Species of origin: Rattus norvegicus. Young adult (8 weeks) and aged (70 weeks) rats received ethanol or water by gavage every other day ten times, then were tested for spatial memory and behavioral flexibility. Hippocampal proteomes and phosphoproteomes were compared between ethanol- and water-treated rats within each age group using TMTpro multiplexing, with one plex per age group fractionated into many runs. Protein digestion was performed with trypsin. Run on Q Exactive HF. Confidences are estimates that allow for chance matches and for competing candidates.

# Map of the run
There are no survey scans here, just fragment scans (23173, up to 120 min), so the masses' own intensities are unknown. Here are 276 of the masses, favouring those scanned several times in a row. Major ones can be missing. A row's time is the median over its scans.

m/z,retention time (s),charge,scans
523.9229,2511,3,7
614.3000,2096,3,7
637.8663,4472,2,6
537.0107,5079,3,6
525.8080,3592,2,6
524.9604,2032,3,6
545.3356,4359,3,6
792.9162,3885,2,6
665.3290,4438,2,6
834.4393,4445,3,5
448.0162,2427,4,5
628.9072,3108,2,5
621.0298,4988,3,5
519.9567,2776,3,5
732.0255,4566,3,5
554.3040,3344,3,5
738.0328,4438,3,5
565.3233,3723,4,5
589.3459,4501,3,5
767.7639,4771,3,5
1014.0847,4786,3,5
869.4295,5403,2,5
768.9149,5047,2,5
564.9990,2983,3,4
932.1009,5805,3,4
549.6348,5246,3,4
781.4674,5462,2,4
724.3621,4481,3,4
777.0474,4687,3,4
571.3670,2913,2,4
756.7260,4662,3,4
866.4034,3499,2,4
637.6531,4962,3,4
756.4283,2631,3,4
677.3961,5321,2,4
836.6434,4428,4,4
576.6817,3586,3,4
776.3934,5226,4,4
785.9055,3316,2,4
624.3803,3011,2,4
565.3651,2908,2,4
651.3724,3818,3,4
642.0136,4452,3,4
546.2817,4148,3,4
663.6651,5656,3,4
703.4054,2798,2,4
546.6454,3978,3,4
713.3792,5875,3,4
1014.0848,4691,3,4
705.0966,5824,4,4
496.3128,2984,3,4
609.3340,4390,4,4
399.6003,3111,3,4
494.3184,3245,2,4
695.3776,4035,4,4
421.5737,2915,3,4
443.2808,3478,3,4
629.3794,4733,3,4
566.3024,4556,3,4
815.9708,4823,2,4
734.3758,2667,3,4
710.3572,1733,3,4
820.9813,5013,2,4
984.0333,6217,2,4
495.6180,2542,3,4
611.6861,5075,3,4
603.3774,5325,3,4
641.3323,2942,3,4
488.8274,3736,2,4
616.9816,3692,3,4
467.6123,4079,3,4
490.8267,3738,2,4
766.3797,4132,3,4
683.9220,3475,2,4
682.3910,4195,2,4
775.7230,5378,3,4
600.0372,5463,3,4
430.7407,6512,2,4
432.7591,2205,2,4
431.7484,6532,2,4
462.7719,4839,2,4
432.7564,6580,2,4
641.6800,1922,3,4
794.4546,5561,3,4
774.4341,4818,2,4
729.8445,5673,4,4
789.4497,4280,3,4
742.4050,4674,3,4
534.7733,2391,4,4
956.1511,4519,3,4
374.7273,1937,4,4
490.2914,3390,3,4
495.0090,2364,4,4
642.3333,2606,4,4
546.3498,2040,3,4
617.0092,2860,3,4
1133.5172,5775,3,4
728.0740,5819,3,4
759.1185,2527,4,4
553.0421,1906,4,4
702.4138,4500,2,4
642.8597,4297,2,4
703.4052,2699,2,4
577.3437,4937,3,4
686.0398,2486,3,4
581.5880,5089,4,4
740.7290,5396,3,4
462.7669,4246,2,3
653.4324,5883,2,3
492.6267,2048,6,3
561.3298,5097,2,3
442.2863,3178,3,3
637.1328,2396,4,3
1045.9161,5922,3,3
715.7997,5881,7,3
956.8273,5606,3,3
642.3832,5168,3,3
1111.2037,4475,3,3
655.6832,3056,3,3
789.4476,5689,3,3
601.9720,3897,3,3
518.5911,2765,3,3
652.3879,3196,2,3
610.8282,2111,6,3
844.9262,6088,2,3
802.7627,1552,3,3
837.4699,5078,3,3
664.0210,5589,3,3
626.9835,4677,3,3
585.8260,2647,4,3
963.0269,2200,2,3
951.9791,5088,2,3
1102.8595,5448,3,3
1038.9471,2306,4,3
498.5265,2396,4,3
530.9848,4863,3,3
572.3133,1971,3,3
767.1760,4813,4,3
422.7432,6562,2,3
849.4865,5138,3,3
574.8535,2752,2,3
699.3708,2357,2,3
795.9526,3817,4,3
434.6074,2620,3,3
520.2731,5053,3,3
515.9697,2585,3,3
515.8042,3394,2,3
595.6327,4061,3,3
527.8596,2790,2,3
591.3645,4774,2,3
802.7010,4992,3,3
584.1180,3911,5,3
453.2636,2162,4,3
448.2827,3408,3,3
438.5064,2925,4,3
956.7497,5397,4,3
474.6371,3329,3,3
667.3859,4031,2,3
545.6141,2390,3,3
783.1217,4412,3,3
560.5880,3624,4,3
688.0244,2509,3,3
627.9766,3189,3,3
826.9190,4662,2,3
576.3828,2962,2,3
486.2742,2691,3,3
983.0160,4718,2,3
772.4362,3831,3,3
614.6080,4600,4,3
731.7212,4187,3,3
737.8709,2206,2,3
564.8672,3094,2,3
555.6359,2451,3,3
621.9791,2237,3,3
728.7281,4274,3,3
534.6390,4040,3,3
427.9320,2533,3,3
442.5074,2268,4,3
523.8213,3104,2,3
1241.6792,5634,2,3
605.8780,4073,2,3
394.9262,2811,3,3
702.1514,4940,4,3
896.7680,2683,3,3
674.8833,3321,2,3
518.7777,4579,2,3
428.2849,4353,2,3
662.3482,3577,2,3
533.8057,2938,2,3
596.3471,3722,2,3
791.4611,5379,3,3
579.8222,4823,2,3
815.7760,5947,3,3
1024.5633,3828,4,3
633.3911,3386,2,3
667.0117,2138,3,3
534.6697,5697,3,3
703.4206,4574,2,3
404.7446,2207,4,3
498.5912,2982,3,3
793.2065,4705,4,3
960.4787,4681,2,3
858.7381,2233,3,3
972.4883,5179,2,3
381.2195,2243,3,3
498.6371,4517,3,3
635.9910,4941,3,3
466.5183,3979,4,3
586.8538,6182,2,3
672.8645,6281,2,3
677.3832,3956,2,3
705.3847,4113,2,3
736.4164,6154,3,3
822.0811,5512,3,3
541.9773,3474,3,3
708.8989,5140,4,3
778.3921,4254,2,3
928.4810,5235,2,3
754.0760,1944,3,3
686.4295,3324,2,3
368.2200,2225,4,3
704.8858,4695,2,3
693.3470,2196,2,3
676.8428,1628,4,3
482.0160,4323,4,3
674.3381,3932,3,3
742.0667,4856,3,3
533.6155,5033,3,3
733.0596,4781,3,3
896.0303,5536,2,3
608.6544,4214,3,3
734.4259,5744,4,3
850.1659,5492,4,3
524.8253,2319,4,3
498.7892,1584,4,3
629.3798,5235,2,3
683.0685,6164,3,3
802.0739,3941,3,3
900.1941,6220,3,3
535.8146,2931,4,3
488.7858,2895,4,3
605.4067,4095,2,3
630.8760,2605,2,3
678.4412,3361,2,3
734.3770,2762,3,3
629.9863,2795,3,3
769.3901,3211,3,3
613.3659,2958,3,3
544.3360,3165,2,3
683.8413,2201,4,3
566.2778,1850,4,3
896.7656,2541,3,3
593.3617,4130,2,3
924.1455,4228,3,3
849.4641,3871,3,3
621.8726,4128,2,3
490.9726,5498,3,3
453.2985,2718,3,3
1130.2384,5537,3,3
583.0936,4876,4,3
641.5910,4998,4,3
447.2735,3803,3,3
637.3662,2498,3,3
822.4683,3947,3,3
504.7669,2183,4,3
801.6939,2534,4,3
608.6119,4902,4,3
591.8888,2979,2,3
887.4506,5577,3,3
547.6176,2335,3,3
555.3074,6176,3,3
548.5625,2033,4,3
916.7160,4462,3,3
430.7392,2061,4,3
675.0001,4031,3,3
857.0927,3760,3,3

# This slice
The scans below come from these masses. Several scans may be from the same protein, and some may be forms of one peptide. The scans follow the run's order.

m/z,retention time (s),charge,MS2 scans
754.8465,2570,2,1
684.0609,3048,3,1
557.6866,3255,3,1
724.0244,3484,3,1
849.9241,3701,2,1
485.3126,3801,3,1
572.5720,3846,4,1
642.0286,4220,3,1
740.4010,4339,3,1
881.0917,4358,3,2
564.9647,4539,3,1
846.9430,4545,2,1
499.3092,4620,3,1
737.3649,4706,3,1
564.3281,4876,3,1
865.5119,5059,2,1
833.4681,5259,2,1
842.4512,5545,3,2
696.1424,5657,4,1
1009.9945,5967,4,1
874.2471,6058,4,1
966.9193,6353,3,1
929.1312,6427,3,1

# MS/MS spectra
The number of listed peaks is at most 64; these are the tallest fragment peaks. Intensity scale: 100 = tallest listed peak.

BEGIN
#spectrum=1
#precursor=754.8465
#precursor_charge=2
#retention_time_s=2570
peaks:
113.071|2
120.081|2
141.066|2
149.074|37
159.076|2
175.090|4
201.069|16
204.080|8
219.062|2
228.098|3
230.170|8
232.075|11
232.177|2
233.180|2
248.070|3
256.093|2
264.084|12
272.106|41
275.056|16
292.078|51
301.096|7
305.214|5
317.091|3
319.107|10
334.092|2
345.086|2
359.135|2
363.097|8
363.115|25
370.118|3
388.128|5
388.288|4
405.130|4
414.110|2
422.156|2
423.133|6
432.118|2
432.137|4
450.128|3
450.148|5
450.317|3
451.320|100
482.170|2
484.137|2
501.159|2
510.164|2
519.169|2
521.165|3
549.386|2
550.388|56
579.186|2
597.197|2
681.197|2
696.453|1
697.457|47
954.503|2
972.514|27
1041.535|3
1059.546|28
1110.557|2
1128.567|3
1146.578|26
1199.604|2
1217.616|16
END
Assigned peaks:
y1 +K(tmtpro)	451.320
y2 +V	550.388
y3 +F	697.457
y5 +C(cam)D	972.514
y6 +S	1059.546
y7 +S	1146.578
y8 +A	1217.616
b2 +MC(cam)	292.078
b3 +A	363.115
b4 +S	450.148
y5-18	954.503
y6-18	1041.535
y7-18	1128.567
y8-18	1199.604
b4-18	432.137
b5-18	519.169
a2	264.084
a4	422.156
int(AS-18)	141.066
int(AS)	159.076
int(C(cam)A-28)	204.080
int(C(cam)A)	232.075
int(SC(cam))	248.070
int(C(cam)AS-18)	301.096
int(C(cam)AS)	319.107
int(SC(cam)D-18)	345.086
int(SC(cam)D)	363.097
int(C(cam)DF)	423.133
int(SSC(cam)D)	450.128
int(SC(cam)DF)	510.164
F immonium	120.081
cleaved tag	305.214
Candidate peptides:
1) MC(cam)ASSC(cam)DFVK(tmtpro), 99%

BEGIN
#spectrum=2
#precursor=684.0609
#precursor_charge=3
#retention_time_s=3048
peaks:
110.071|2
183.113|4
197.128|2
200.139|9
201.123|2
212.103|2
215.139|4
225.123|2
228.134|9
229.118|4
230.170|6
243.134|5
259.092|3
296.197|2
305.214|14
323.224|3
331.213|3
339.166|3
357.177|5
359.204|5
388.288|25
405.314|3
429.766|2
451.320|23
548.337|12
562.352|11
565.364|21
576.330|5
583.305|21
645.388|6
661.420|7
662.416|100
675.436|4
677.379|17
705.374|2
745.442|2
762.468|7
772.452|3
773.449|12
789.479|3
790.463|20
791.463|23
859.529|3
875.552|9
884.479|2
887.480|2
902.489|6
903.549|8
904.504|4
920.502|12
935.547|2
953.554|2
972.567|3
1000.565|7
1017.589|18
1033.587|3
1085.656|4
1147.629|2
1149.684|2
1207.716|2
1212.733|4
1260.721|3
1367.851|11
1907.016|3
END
Assigned peaks:
y1 +K(tmtpro)	451.320
y2 +N	565.364
y3 +P	662.416
y4 +E	791.463
y5 +E	920.502
y6 +I	1033.587
y7 +N	1147.629
y8 +L	1260.721
b2 +LD	229.118
b3 +K(tmtpro)	661.420
b3(2+)	331.213
b4 +E	790.463
b5 +L	903.549
b6 +N	1017.589
y2-17	548.337
y3-17	645.388
y4-18	773.449
y5-18	902.489
b4-18	772.452
b6-17	1000.565
a2	201.123
a4	762.468
a5	875.552
int(LN-28)	200.139
int(PN)	212.103
int(EL-28)	215.139
int(EL-18)	225.123
int(LN)	228.134
int(EL)	243.134
int(EE)	259.092
int(ELN-18)	339.166
int(ELN)	357.177
int(K(tmtpro)E)	562.352
int(K(tmtpro)EL)	675.436
int(DK(tmtpro)E)	677.379
int(K(tmtpro)ELN)	789.479
cleaved tag	305.214
Candidate peptides:
1) LDK(tmtpro)ELNIEEPNK(tmtpro), 99%

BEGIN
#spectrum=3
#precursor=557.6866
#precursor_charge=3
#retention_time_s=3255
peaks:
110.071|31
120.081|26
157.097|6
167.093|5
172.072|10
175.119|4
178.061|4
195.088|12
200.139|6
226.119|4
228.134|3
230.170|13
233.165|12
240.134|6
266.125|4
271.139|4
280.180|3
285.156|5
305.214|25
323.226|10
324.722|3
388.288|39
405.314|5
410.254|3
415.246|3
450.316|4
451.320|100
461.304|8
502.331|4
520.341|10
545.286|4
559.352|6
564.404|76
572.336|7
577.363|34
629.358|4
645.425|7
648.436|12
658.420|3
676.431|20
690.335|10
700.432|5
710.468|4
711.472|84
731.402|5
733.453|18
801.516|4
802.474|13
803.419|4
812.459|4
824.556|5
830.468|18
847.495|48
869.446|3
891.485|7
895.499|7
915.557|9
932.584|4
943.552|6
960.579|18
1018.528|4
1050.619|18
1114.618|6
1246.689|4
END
Assigned peaks:
y1 +K(tmtpro)	451.320
y2 +I	564.404
y3 +F	711.472
y4 +I	824.556
b2 +K(tmtpro)S	520.341
b3 +G	577.363
b4 +V	676.431
b5 +G	733.453
b6 +N	847.495
b7 +I	960.579
b2-18	502.331
b3-18	559.352
b3-18(2+)	280.180
b4-18	658.420
b6-17	830.468
b6-18(2+)	415.246
b7-17	943.552
a1	405.314
a4	648.436
a7	932.584
int(GV)	157.097
int(GN)	172.072
int(NI-28)	200.139
int(NI)	228.134
int(VGN)	271.139
int(GNI)	285.156
F immonium	120.081
cleaved tag	305.214
Candidate peptides:
1) K(tmtpro)SGVGNIFIK(tmtpro), 90%
2) (tmtpro)-KSGVGNIFIK(tmtpro), 5%

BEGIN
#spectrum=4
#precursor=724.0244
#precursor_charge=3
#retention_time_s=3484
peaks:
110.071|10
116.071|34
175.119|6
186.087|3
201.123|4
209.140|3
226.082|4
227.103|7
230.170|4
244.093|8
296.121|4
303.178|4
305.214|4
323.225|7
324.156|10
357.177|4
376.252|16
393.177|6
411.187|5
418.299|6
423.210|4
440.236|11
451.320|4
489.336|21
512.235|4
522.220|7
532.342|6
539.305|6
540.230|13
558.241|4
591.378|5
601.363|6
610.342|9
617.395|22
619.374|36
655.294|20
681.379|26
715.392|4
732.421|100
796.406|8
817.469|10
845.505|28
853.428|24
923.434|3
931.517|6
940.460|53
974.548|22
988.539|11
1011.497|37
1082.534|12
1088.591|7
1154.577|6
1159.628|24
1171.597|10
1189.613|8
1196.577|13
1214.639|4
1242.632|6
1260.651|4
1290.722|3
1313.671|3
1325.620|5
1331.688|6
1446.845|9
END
Assigned peaks:
y1 +P	116.071
y5	558.241
y6 +P	655.294
b1 +(tmtpro)-L	418.299
b3 +GG	532.342
b4 +S	619.374
b6 +PT	817.469
b7 +N	931.517
b8 +G	988.539
b10 +NS	1189.613
b11 +A	1260.651
b12 +A	1331.688
y2-18	227.103
y5-18	540.230
b4-18	601.363
b10-18	1171.597
b11-18	1242.632
b12-18	1313.671
a4	591.378
int(PPE)	324.156
int(SPPE)	411.187
cleaved tag	305.214
Candidate peptides:
1) (tmtpro)-LGGSPTNGNSAAPSPPESEP, 99%
Likely co-fragmented peptide: (tmtpro)-ALQDLENAASGDAAVHQR (3+, m/z 724.04): y1 175.119, y2 303.178, y3 440.236, b2 489.336, y4 539.305, y5 610.342, b3 617.395, y6 681.379, b4 732.421, y7 796.406, b5 845.505, y8 853.428, y9 940.460, b6 974.548, y10 1011.497, y11 1082.534, b7 1088.591, b8 1159.628, y12 1196.577, y13 1325.620

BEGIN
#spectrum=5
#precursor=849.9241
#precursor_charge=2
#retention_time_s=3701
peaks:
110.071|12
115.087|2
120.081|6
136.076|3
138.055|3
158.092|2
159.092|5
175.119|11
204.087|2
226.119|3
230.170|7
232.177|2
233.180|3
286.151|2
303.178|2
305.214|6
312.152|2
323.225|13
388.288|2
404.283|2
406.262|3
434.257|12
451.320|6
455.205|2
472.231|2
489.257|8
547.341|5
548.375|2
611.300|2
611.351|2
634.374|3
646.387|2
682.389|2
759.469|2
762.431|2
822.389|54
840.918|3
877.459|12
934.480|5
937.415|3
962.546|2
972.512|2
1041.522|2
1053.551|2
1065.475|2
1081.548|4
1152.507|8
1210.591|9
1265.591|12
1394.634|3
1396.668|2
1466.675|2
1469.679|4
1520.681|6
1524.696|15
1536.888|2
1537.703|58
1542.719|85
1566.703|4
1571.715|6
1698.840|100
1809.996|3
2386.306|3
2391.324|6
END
Assigned peaks:
y1 +R	175.119
y2 +Q	303.178
y3 +W	489.257
y6 +GFE	822.389
y7 +D	937.415
y8 +Q	1065.475
y9 +S	1152.507
y10 +I	1265.591
b1 +(tmtpro)-E	434.257
b2 +I	547.341
b3 +S	634.374
b4 +Q	762.431
b5 +D	877.459
b6 +G	934.480
b7 +F	1081.548
b8 +E	1210.591
b9 +W	1396.668
y1-17	158.092
y2-17	286.151
y3-17	472.231
a1	406.262
a7	1053.551
parent-18(2+)	840.918
parent	1698.840
F immonium	120.081
W immonium	159.092
cleaved tag	305.214
Candidate peptides:
1) (tmtpro)-EISQDGFEWQR, 99%

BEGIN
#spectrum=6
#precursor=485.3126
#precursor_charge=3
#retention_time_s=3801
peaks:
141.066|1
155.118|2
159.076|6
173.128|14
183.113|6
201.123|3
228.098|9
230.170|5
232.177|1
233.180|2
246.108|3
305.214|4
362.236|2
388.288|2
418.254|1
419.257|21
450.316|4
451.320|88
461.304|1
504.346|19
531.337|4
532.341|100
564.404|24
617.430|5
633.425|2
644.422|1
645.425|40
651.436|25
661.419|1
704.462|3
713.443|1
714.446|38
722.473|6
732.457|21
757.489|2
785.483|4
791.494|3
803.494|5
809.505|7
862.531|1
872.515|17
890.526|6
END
Assigned peaks:
y1 +K(tmtpro)	451.320
y2 +I	564.404
y3 +S	651.436
y4 +A	722.473
y5 +S	809.505
b1 +(tmtpro)-G	362.236
b2 +G	419.257
b3 +L	532.341
b4 +I	645.425
b5 +S	732.457
b6 +A	803.494
b7 +S	890.526
y3-18	633.425
y4-18	704.462
y5-18	791.494
b5-18	714.446
b6-18	785.483
b7-18	872.515
a3	504.346
a4	617.430
a7	862.531
int(SA-18)	141.066
int(SA)	159.076
int(IS-28)	173.128
int(IS-18)	183.113
int(IS)	201.123
int(SAS-18)	228.098
int(SAS)	246.108
cleaved tag	305.214
Candidate peptides:
1) (tmtpro)-GGLISASIK(tmtpro), 99%

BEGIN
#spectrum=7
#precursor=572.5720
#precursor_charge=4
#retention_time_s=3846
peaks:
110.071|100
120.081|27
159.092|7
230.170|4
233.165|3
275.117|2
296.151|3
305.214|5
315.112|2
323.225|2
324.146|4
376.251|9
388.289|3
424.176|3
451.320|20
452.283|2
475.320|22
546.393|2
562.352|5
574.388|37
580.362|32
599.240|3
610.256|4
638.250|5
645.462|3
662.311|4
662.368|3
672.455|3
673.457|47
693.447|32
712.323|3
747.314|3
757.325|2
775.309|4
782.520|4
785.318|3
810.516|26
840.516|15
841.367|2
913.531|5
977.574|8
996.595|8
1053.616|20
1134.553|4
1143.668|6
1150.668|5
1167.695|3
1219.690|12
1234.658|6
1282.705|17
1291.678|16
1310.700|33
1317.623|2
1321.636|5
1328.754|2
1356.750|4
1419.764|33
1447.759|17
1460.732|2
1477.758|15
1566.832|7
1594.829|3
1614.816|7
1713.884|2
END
Assigned peaks:
y1 +K(tmtpro)	451.320
y2 +E	580.362
y3 +L	693.447
y4 +F	840.516
y5 +H	977.574
y7 +PC(cam)	1234.658
y8 +G	1291.678
y9 +W	1477.758
y10 +H	1614.816
y11 +V	1713.884
b1 +(tmtpro)-A	376.251
b2 +V	475.320
b3 +V	574.388
b4 +V	673.457
b5 +H	810.516
b6 +W	996.595
b7 +G	1053.616
b8 +P	1150.668
b9 +C(cam)	1310.700
b10 +H	1447.759
b11 +F	1594.829
y2-18	562.352
y9-17	1460.732
a3	546.393
a4	645.462
a5	782.520
a9	1282.705
a10	1419.764
a11	1566.832
int(HW-28)	296.151
int(GPC(cam))	315.112
int(HW)	324.146
H immonium	110.071
F immonium	120.081
W immonium	159.092
cleaved tag	305.214
Candidate peptides:
1) (tmtpro)-AVVVHWGPC(cam)HFLEK(tmtpro), 99%

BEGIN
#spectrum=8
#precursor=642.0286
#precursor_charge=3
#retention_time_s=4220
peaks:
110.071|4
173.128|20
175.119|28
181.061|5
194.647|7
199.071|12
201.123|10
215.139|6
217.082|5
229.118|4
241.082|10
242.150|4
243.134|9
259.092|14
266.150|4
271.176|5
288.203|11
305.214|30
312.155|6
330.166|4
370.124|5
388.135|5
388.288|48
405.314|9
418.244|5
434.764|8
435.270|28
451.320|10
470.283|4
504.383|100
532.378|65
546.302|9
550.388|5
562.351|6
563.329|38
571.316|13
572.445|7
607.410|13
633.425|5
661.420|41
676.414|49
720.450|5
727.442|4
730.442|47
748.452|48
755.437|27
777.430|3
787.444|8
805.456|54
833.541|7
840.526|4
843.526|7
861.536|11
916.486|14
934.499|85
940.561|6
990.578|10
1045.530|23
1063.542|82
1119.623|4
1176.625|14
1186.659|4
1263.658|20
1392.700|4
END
Assigned peaks:
y1 +R	175.119
y2 +L	288.203
y3 +F	435.270
y4 +Q	563.329
y5 +I	676.414
y6 +E	805.456
y7 +E	934.499
y8 +E	1063.542
y9 +L	1176.625
y10 +S	1263.658
y11 +E	1392.700
b2 +K(tmtpro)V	532.378
b3 +E	661.420
b4 +S	748.452
b5 +L	861.536
b6 +E	990.578
b7 +E	1119.623
y2-17	271.176
y3-17	418.244
y4-17	546.302
y6-18	787.444
y7-18	916.486
y8-18	1045.530
b4-18	730.442
b5-18	843.526
a1	405.314
a2	504.383
a3	633.425
a5	833.541
int(SL-28)	173.128
int(ES-18)	199.071
int(SL)	201.123
int(LE-28)	215.139
int(ES)	217.082
int(VE)	229.118
int(EE-18)	241.082
int(IQ)	242.150
int(LE)	243.134
int(EE)	259.092
int(ESL-18)	312.155
int(ESL)	330.166
int(EEE-18)	370.124
int(EEE)	388.135
cleaved tag	305.214
Candidate peptides:
1) K(tmtpro)VESLEEEIQFLR, 99%

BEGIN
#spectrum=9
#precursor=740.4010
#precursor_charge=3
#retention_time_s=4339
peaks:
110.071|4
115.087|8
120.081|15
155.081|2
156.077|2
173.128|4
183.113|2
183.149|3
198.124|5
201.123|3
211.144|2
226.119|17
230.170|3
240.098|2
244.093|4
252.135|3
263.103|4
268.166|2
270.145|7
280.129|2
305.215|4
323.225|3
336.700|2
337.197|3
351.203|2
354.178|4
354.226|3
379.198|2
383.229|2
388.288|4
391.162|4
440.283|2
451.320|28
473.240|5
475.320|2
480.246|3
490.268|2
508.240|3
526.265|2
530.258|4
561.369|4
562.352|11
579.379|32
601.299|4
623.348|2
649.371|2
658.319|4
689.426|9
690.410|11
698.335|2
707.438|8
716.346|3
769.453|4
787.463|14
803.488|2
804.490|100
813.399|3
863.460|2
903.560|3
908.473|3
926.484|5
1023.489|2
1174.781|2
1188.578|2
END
Assigned peaks:
y1 +K(tmtpro)	451.320
y2 +Q	579.379
y3 +Q	707.438
y3(2+)	354.226
y4 +P	804.490
y5 +V	903.560
b2 +LS	201.123
b7	716.346
b8 +P	813.399
b9 +L	926.484
b11 +FD	1188.578
y2-18	561.369
y2-17	562.352
y3-18	689.426
y3-17	690.410
y4-17	787.463
b2-18	183.113
b3-18	270.145
b4-18	383.229
b7-18	698.335
b9-18	908.473
a2	173.128
int(GP)	155.081
int(PL-28)	183.149
int(PQ-28)	198.124
int(PL)	211.144
int(PQ)	226.119
int(DQ)	244.093
int(FD)	263.103
int(GPL)	268.166
int(PQQ)	354.178
int(FDQ)	391.162
int(PLFD)	473.240
int(PLFDQ)	601.299
F immonium	120.081
cleaved tag	305.215
Candidate peptides:
1) LSSIEEGPLFDQVPQQK(tmtpro), 99%

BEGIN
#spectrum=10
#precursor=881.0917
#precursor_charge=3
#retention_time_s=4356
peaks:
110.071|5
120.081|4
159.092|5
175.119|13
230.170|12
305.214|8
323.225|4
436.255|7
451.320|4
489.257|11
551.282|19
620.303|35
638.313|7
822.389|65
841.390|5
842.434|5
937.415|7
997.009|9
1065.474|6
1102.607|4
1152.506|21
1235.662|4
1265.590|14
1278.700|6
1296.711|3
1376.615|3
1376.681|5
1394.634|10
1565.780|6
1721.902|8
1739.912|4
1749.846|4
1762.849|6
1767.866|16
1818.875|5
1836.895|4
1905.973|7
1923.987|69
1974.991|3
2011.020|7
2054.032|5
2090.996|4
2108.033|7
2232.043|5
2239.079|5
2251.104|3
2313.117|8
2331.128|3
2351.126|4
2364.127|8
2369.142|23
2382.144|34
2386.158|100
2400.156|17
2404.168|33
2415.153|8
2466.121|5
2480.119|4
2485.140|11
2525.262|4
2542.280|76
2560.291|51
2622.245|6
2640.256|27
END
Against scan 5, this peptide measures about 942.42 Da heavier. The peaks in common include scan 5's y1, y3, y6, y7, y8, y9 and y10. Moved by the same mass: scan 5's b1 to 1376.681 (b6 here).
Assigned peaks:
y1 +R	175.119
y3 +WQ	489.257
y6 +GFE	822.389
y7 +D	937.415
y8 +Q	1065.474
y9 +S	1152.506
y10 +I	1265.590
y11 +E	1394.634
y13 +PK(tmtpro)	1923.987
y14 +S(ph)	2090.996
b1 +(tmtpro)-M	436.255
b2 +D	551.282
b6	1376.681
y11-18	1376.615
y13-18	1905.973
y14-98(2+)	997.009
y15-98	2108.033
b3-98	620.303
b6-98	1278.700
b10-98	1721.902
F immonium	120.081
W immonium	159.092
cleaved tag	305.214
Candidate peptides:
1) (tmtpro)-MDS(ph)PK(tmtpro)EISQDGFEWQR, 95%

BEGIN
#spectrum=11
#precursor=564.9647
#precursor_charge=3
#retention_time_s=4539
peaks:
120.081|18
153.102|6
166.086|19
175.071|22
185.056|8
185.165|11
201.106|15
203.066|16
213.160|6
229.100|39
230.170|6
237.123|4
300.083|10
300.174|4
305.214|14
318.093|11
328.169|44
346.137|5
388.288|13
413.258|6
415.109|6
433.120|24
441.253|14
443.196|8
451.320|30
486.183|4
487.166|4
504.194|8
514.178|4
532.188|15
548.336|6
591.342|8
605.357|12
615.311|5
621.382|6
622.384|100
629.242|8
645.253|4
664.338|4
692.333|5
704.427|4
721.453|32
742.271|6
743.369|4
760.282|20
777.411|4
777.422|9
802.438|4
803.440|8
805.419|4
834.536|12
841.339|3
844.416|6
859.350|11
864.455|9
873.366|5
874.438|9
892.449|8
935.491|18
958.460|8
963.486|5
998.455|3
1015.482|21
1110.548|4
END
Assigned peaks:
y1 +K(tmtpro)	451.320
y3 +GN	622.384
y4 +V	721.453
y5 +L	834.536
b2 +DS	203.066
b3 +D	318.093
b4 +D	433.120
b5 +V	532.188
b6 +P	629.242
b7 +M	760.282
b8 +V	859.350
y2-17	548.336
y3-17	605.357
y4-17	704.427
b2-18	185.056
b3-18	300.083
b4-18	415.109
b5-18	514.178
b7-18	742.271
b8-18	841.339
a2	175.071
a5	504.194
int(VL-28)	185.165
int(PM-28)	201.106
int(VL)	213.160
int(PM)	229.100
int(VPM)	328.169
int(PMVL)	441.253
int(DVPM)	443.196
cleaved tag	305.214
Candidate peptides:
1) DSDDVPMVLVGNK(tmtpro), 99%

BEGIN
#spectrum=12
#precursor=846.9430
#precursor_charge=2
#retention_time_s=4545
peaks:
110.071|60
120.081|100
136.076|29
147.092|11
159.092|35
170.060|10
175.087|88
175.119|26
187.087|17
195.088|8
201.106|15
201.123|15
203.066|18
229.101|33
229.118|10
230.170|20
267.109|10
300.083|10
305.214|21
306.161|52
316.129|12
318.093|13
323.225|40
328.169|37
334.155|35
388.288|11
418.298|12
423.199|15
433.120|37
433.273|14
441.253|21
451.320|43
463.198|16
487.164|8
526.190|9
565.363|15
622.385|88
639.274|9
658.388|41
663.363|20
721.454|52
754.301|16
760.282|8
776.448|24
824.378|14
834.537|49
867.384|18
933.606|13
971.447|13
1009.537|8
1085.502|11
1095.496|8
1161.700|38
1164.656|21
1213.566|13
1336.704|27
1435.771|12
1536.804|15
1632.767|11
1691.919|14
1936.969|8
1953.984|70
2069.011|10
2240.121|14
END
Same neutral mass as scan 11, at another charge and at about the same time. The peaks in common include that scan's b2, b3, b4, b7, y1, y3, y4 and y5.
Assigned peaks:
y1 +K(tmtpro)	451.320
y2 +N	565.363
y3 +G	622.385
y4 +V	721.454
y5 +L	834.537
y6 +V	933.606
y8 +PM	1161.700
b2 +DS	203.066
b3 +D	318.093
b4 +D	433.120
b7 +VPM	760.282
b3-18	300.083
int(VPM)	328.169
int(PMVL)	441.253
cleaved tag	305.214
Candidate peptides:
1) DSDDVPMVLVGNK(tmtpro), 99%

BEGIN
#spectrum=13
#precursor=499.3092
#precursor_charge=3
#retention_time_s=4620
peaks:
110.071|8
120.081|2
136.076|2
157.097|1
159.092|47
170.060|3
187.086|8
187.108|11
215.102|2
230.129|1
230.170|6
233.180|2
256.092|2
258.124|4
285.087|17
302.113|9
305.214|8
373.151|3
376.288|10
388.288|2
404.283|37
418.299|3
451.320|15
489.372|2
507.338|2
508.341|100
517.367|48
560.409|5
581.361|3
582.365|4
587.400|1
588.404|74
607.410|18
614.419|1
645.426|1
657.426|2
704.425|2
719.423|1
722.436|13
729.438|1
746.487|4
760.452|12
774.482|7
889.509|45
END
Assigned peaks:
y1 +K(tmtpro)	451.320
y2 +G	508.341
y3 +V	607.410
y4 +D	722.436
b1 +(tmtpro)-V	404.283
b2 +L	517.367
b3 +A	588.404
b4 +W	774.482
b5 +D	889.509
y4-18	704.425
a1	376.288
a2	489.372
a3	560.409
a4	746.487
int(VG)	157.097
int(DV-28)	187.108
int(DV)	215.102
int(AW-28)	230.129
int(AW)	258.124
int(WD)	302.113
int(AWD)	373.151
W immonium	159.092
cleaved tag	305.214
Candidate peptides:
1) (tmtpro)-VLAWDVGK(tmtpro), 99%

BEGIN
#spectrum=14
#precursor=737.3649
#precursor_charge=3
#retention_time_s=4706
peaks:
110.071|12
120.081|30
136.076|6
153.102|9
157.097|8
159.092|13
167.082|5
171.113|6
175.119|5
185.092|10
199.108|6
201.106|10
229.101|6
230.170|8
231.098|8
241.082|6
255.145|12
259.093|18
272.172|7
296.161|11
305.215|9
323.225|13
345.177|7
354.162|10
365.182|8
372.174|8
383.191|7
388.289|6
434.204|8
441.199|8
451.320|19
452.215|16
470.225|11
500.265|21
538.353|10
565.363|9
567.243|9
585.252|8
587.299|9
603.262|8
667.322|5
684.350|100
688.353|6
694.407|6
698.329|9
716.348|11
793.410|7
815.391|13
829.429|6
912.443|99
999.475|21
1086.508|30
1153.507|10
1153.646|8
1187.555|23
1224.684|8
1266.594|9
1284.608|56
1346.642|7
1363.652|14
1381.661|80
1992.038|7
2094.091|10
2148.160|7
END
Assigned peaks:
y1 +R	175.119
y2 +P	272.172
y4 +PM	500.265
y5 +S	587.299
y6 +P	684.350
y7 +M	815.391
y8 +P	912.443
y9 +S	999.475
y10 +S	1086.508
y11 +T	1187.555
y12 +P	1284.608
y13 +P	1381.661
b2 +EE	259.093
b3 +L	372.174
b6 +SSG	603.262
b7 +L	716.348
b8 +L	829.429
y2-17	255.145
y6-17	667.322
y12-18	1266.594
y13-18	1363.652
b2-18	241.082
b3-18	354.162
b4-18	441.199
b6-18	585.252
b7-18	698.329
a2	231.098
a7	688.353
int(SP-28)	157.097
int(SP-18)	167.082
int(GL)	171.113
int(SP)	185.092
int(PT)	199.108
int(PM-28)	201.106
int(PM)	229.101
int(PPT)	296.161
int(LSSG)	345.177
int(PPTS)	383.191
int(PPTSS)	470.225
Candidate peptides:
1) EELSSGLLPPTSSPMPSPMPR, 99%

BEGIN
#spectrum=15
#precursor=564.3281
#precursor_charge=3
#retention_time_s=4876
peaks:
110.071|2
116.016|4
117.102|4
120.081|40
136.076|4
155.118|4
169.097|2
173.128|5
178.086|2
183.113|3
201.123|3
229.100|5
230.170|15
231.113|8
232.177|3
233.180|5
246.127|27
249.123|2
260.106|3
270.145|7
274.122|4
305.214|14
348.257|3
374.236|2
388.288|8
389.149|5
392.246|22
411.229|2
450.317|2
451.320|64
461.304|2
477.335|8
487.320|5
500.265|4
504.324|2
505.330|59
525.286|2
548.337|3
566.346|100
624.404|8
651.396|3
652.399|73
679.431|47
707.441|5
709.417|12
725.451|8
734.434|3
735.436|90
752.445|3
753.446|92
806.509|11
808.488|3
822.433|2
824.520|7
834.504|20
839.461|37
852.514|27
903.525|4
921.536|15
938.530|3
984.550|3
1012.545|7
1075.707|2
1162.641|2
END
Assigned peaks:
y1 +K(tmtpro)	451.320
y2 +D	566.346
y3 +L	679.431
y4 +C(cam)	839.461
y5 +V	938.530
b1 +(tmtpro)-S	392.246
b2 +I	505.330
b3 +F	652.399
b4 +T	753.446
b5 +V	852.514
b6 +C(cam)	1012.545
y2-18	548.337
y4-17	822.433
y4-18(2+)	411.229
b2-18	487.320
b4-18	735.436
b5-18	834.504
a2	477.335
a3	624.404
a4	725.451
a5	824.520
a6	984.550
int(TV-28)	173.128
int(TV-18)	183.113
int(TV)	201.123
int(FT-18)	231.113
int(C(cam)L-28)	246.127
int(FT)	249.123
int(VC(cam))	260.106
int(C(cam)L)	274.122
int(C(cam)LD)	389.149
F immonium	120.081
cleaved tag	305.214
Candidate peptides:
1) (tmtpro)-SIFTVC(cam)LDK(tmtpro), 99%

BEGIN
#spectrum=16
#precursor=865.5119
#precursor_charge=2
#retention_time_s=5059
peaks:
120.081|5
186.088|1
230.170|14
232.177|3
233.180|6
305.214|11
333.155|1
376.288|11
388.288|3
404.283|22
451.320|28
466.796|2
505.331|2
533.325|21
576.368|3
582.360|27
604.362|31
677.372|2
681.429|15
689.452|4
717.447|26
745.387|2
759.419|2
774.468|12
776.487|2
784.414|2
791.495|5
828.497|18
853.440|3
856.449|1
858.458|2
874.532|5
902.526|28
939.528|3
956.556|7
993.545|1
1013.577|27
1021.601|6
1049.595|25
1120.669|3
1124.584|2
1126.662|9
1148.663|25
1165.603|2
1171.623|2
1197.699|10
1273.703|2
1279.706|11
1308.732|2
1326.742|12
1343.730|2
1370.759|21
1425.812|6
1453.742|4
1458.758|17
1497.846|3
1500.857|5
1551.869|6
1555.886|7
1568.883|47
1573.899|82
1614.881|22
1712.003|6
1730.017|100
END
Assigned peaks:
y1 +K(tmtpro)	451.320
y2 +M	582.360
y3 +V	681.429
y4 +F	828.497
y5 +Q	956.556
y6 +G	1013.577
y7 +L	1126.662
y8 +A	1197.699
y9 +E	1326.742
b1 +(tmtpro)-V	404.283
b2 +E	533.325
b3 +A	604.362
b4 +L	717.447
b5 +G	774.468
b6 +Q	902.526
b7 +F	1049.595
b8 +V	1148.663
b9 +M	1279.706
y5-17	939.528
y9-18	1308.732
a1	376.288
a2	505.331
a3	576.368
a4	689.452
a6	874.532
a7	1021.601
a8	1120.669
parent	1730.017
int(GQ)	186.088
int(GQF)	333.155
F immonium	120.081
cleaved tag	305.214
Candidate peptides:
1) (tmtpro)-VEALGQFVMK(tmtpro), 99%

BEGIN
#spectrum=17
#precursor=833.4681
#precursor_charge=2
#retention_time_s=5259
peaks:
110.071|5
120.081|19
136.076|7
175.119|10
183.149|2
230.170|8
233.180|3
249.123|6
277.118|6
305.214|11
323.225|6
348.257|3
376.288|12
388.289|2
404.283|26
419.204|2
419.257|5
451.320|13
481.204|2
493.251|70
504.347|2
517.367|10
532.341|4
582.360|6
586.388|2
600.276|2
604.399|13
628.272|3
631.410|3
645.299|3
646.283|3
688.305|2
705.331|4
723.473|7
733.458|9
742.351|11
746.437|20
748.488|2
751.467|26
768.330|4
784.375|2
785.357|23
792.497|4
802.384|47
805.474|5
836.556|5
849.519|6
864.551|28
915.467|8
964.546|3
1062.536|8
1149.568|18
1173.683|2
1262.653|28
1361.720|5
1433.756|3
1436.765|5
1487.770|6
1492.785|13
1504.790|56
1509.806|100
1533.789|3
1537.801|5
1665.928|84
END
Assigned peaks:
y1 +R	175.119
y4 +GNF	493.251
y6 +PD	705.331
y7 +P	802.384
y8 +I	915.467
y9 +F	1062.536
y10 +S	1149.568
y11 +L	1262.653
b1 +(tmtpro)-V	404.283
b2 +L	517.367
b3 +S	604.399
b4 +F	751.467
b5 +I	864.551
b8 +PPD	1173.683
y3-17	419.204
y6-17	688.305
y7-18	784.375
y7-17	785.357
b3-18	586.388
b4-18	733.458
a1	376.288
a4	723.473
a5	836.556
parent	1665.928
int(PPDGN)	481.204
int(PPDGNF)	628.272
F immonium	120.081
cleaved tag	305.214
Candidate peptides:
1) (tmtpro)-VLSFIPPDGNFR, 99%

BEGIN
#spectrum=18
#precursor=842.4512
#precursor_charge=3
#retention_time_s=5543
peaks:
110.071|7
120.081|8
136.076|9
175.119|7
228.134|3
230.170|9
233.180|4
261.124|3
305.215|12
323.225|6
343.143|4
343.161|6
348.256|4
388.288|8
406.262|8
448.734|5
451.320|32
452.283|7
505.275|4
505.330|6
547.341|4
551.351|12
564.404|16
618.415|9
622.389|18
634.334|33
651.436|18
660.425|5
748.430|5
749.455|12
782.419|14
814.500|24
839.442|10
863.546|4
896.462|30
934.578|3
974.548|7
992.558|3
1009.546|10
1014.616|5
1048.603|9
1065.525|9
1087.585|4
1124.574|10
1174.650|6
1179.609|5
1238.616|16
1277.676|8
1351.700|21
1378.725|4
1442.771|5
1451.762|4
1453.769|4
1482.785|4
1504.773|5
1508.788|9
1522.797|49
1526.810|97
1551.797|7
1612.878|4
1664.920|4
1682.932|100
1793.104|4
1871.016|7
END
Assigned peaks:
y1 +K(tmtpro)	451.320
y2 +L	564.404
y3 +S	651.436
y4 +Y	814.500
y6 +SI	1014.616
y7 +C(cam)	1174.650
b1 +(tmtpro)-F	452.283
b2 +V	551.351
b3 +A	622.389
b4 +C(cam)	782.419
b5 +G	839.442
b6 +G	896.462
b7 +L	1009.546
b8 +D	1124.574
b9 +N	1238.616
b10 +I	1351.700
int(GGL)	228.134
int(LDN)	343.161
F immonium	120.081
Y immonium	136.076
cleaved tag	305.215
Candidate peptides:
1) (tmtpro)-FVAC(cam)GGLDNIC(cam)SIYSLK(tmtpro), 99%

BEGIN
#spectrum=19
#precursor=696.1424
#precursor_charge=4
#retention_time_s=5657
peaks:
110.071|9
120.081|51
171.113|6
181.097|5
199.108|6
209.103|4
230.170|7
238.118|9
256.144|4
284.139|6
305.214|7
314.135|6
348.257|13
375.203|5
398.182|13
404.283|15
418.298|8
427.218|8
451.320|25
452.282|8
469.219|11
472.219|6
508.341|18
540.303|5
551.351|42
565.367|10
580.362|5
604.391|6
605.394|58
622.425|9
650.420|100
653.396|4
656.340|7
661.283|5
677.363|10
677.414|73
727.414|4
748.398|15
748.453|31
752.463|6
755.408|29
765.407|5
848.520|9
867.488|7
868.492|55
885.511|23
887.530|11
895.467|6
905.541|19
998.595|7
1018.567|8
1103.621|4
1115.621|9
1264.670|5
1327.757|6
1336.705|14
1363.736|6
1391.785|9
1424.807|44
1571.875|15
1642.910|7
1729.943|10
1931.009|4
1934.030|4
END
Assigned peaks:
y1 +K(tmtpro)	451.320
y2 +E	580.362
y3 +P	677.414
y4 +A	748.453
y5 +H	885.511
y6 +L	998.595
y9 +SEL	1327.757
y10 +P	1424.807
y11 +F	1571.875
y12 +A	1642.910
y13 +S	1729.943
y15 +GF	1934.030
b1 +(tmtpro)-V	404.283
b2 +F	551.351
b3 +V	650.420
b5 +PT	848.520
b6 +G	905.541
y5-17	868.492
b6-18	887.530
a3	622.425
int(PT-28)	171.113
int(PT-18)	181.097
int(PT)	199.108
int(HA)	209.103
int(PSE)	314.135
int(PSEL)	427.218
int(PSELL)	540.303
int(PSELLH)	677.363
H immonium	110.071
F immonium	120.081
cleaved tag	305.214
Candidate peptides:
1) (tmtpro)-VFVPTGFSAFPSELLHAPEK(tmtpro), 99%

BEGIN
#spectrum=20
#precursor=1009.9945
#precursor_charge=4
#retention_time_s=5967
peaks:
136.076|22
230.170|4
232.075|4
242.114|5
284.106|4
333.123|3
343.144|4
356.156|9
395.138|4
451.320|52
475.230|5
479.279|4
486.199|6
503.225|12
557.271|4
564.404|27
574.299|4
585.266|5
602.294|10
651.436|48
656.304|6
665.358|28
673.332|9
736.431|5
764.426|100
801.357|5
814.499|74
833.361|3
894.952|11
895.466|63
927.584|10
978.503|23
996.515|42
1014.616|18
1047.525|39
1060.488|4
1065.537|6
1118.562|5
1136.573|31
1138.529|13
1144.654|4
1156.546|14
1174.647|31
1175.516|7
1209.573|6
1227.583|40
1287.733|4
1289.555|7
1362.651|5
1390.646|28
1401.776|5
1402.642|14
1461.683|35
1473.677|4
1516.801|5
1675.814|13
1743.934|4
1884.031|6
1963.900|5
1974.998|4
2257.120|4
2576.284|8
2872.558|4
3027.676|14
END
Relative to scan 18, this peptide measures about 1511.62 Da heavier. Shared peaks include scan 18's y1, y2, y3, y4, y6 and y7. Shifted by that mass: scan 18's b1 to 1963.900 (b15 here).
Assigned peaks:
y1 +K(tmtpro)	451.320
y2 +L	564.404
y3 +S	651.436
y4 +Y	814.499
y5 +I	927.584
y6 +S	1014.616
y7 +C(cam)	1174.647
y8 +I	1287.733
y9 +N	1401.776
y10 +D	1516.801
y13 +GGL	1743.934
y15 +AC(cam)	1974.998
y21	2576.284
b2 +(tmtpro)-SS	479.279
b3 +W	665.358
b4 +V	764.426
b5 +M	895.466
b6 +T	996.515
b7 +C(cam)	1156.546
b8 +A	1227.583
b9 +Y	1390.646
b10 +A	1461.683
b15	1963.900
b6-18	978.503
b7-18	1138.529
b8-18	1209.573
a4	736.431
a9	1362.651
int(C(cam)A)	232.075
int(PSG)	242.114
int(TC(cam)A)	333.123
int(PSGN)	356.156
int(C(cam)AY)	395.138
int(PSGNF)	503.225
int(PSGNFV)	602.294
Y immonium	136.076
Candidate peptides:
1) (tmtpro)-SSWVMTC(cam)AYAPSGNFVAC(cam)GGLDNIC(cam)SIYSLK(tmtpro), 99%

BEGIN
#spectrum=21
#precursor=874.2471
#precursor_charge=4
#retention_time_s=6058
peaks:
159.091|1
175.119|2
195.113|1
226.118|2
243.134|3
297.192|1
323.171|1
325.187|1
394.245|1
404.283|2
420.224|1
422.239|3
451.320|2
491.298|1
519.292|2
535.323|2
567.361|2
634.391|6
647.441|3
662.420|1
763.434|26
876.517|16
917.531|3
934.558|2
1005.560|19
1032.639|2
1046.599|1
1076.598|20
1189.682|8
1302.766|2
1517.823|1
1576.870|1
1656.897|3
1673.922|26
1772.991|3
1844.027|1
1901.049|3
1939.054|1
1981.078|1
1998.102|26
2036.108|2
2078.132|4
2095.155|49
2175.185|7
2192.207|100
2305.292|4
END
Assigned peaks:
y1 +R	175.119
y5	567.361
y9	934.558
y16	1576.870
y17 +P	1673.922
y18 +V	1772.991
y19 +A	1844.027
y20 +G	1901.049
y21 +P	1998.102
y22 +P	2095.155
y23 +P	2192.207
y24 +L	2305.292
b1 +(tmtpro)-V	404.283
b2 +M	535.323
b3 +V	634.391
b4 +E	763.434
b5 +L	876.517
b6 +E	1005.560
b7 +A	1076.598
b8 +L	1189.682
b9 +L	1302.766
y9-17	917.531
y17-17	1656.897
y21-17	1981.078
y22-17	2078.132
y23-17	2175.185
int(PP)	195.113
int(PGA)	226.118
int(EL)	243.134
int(PPGA)	323.171
int(PGAV)	325.187
int(PPPGA)	420.224
int(PPGAV)	422.239
int(PPPGAV)	519.292
W immonium	159.091
Candidate peptides:
1) (tmtpro)-VMVELEALLPPPGAVPGGSGVWVPGGRPPVVR, 99%

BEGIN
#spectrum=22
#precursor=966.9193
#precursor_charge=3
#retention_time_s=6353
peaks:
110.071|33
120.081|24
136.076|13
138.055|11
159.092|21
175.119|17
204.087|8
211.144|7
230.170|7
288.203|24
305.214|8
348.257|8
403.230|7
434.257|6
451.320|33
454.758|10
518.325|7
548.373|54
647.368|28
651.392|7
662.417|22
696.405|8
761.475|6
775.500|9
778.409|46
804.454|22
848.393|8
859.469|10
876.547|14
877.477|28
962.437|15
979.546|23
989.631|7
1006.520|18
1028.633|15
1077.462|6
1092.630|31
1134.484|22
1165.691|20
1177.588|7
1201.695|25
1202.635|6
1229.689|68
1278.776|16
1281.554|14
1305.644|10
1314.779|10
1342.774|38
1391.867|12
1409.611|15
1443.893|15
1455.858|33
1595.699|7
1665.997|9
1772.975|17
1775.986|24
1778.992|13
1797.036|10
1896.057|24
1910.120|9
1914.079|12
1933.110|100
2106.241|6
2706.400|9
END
Assigned peaks:
y1 +K(tmtpro)	451.320
y2 +P	548.373
y3 +N	662.417
y4 +I	775.500
y5 +T	876.547
y6 +L	989.631
y10	1443.893
b1 +(tmtpro)-E	434.257
b4 +LTL	761.475
b6 +M(ox)A	979.546
b7 +L	1092.630
b8 +H	1229.689
b9 +I	1342.774
b10 +I	1455.858
b12 +PL	1665.997
b13 +M	1797.036
b14 +L	1910.120
b7-64	1028.633
b8-64	1165.691
b9-64	1278.776
b10-64	1391.867
b16-18	2106.241
a8	1201.695
a9	1314.779
H immonium	110.071
cleaved tag	305.214
Candidate peptides:
1) (tmtpro)-ELTLM(ox)ALHIIPLMLLTINPK(tmtpro), 99%

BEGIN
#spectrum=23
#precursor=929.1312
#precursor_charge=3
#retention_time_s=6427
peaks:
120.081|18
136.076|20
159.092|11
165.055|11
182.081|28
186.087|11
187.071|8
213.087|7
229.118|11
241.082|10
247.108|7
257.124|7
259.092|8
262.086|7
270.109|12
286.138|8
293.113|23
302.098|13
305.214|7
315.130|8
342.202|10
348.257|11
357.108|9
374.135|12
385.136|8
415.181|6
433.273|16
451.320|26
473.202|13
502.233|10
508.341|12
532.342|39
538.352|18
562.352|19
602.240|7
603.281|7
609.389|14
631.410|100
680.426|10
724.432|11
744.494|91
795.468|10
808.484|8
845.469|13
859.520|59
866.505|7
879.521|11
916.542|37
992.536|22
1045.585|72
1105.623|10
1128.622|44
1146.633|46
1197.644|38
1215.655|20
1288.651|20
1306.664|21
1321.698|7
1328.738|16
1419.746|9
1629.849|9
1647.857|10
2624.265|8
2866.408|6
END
Assigned peaks:
y1 +Y	182.081
b1 +(tmtpro)-Q	433.273
b2 +V	532.342
b3 +V	631.410
b4 +I	744.494
b5 +D	859.520
b6 +G	916.542
b7 +E	1045.585
b8 +T	1146.633
b9 +C(cam)	1306.664
b10 +L	1419.746
b12 +LD	1647.857
y2-18	293.113
b8-18	1128.622
b9-18	1288.651
b12-18	1629.849
int(GQ)	186.087
int(GE)	187.071
int(ID)	229.118
int(EE-18)	241.082
int(AGQ)	257.124
int(EE)	259.092
int(TC(cam))	262.086
int(IDG)	286.138
int(DGE)	302.098
int(GQE)	315.130
int(LLD)	342.202
int(IDGE)	415.181
int(C(cam)LLD)	502.233
Y immonium	136.076
cleaved tag	305.214
Candidate peptides:
1) (tmtpro)-QVVIDGETC(cam)LLDILDTAGQEEY, 99%

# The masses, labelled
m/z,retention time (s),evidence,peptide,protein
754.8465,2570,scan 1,MC(cam)ASSC(cam)DFVK(tmtpro),Ly6h
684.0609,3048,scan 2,LDK(tmtpro)ELNIEEPNK(tmtpro),Map4
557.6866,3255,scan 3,K(tmtpro)SGVGNIFIK(tmtpro) (site uncertain),Pabpc1
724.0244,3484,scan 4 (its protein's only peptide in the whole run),(tmtpro)-LGGSPTNGNSAAPSPPESEP,Nudt11 (rests on one peptide)
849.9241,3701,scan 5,(tmtpro)-EISQDGFEWQR,Map4
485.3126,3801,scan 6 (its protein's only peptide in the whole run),(tmtpro)-GGLISASIK(tmtpro),Capn5 (rests on one peptide)
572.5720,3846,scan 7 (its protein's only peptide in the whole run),(tmtpro)-AVVVHWGPC(cam)HFLEK(tmtpro),Sppl2a (rests on one peptide)
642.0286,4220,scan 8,K(tmtpro)VESLEEEIQFLR,Gfap
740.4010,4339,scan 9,LSSIEEGPLFDQVPQQK(tmtpro),Map4
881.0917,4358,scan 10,(tmtpro)-MDS(ph)PK(tmtpro)EISQDGFEWQR,Map4
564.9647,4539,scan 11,DSDDVPMVLVGNK(tmtpro),Nras (or a close relative)
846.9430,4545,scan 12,DSDDVPMVLVGNK(tmtpro),Nras (or a close relative)
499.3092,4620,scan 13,(tmtpro)-VLAWDVGK(tmtpro),Ap3m1
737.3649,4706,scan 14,EELSSGLLPPTSSPMPSPMPR,Map4
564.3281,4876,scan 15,(tmtpro)-SIFTVC(cam)LDK(tmtpro),Crat
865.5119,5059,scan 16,(tmtpro)-VEALGQFVMK(tmtpro),Gnb5
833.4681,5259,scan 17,(tmtpro)-VLSFIPPDGNFR,Ap3m1
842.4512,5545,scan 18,(tmtpro)-FVAC(cam)GGLDNIC(cam)SIYSLK(tmtpro),Gnb2
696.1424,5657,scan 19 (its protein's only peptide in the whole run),(tmtpro)-VFVPTGFSAFPSELLHAPEK(tmtpro),Ephx1 (rests on one peptide)
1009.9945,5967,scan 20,(tmtpro)-SSWVMTC(cam)AYAPSGNFVAC(cam)GGLDNIC(cam)SIYSLK(tmtpro),Gnb2
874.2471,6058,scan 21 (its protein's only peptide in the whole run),(tmtpro)-VMVELEALLPPPGAVPGGSGVWVPGGRPPVVR,Ppp1r3f (rests on one peptide)
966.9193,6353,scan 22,(tmtpro)-ELTLM(ox)ALHIIPLMLLTINPK(tmtpro),Mt-nd4
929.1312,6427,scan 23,(tmtpro)-QVVIDGETC(cam)LLDILDTAGQEEY,Nras (or a close relative)

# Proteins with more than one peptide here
- Scans 2, 5, 9, 10 and 14: 5 peptides of Microtubule-associated protein (Map4, A0A8I5ZRQ1). These scans cover residues 32-47, 88-99, 280-296 and 328-348 of its 904 residues.
- Scans 11, 12 and 23: 2 peptides of GTPase NRas (Nras, Q04970). These scans cover residues 43-64 and 105-117 of its 189 residues. Each could also come from a close relative.
- Scans 13 and 17: 2 peptides of AP-3 complex subunit mu-1 (Ap3m1, P53676). These scans cover residues 247-258 and 338-345 of its 418 residues.
- Scans 18 and 20: 2 peptides of Guanine nucleotide-binding protein G(I)/G(S)/G(T) subunit beta-2 (Gnb2, P54313). These scans cover residues 97-127 of its 340 residues.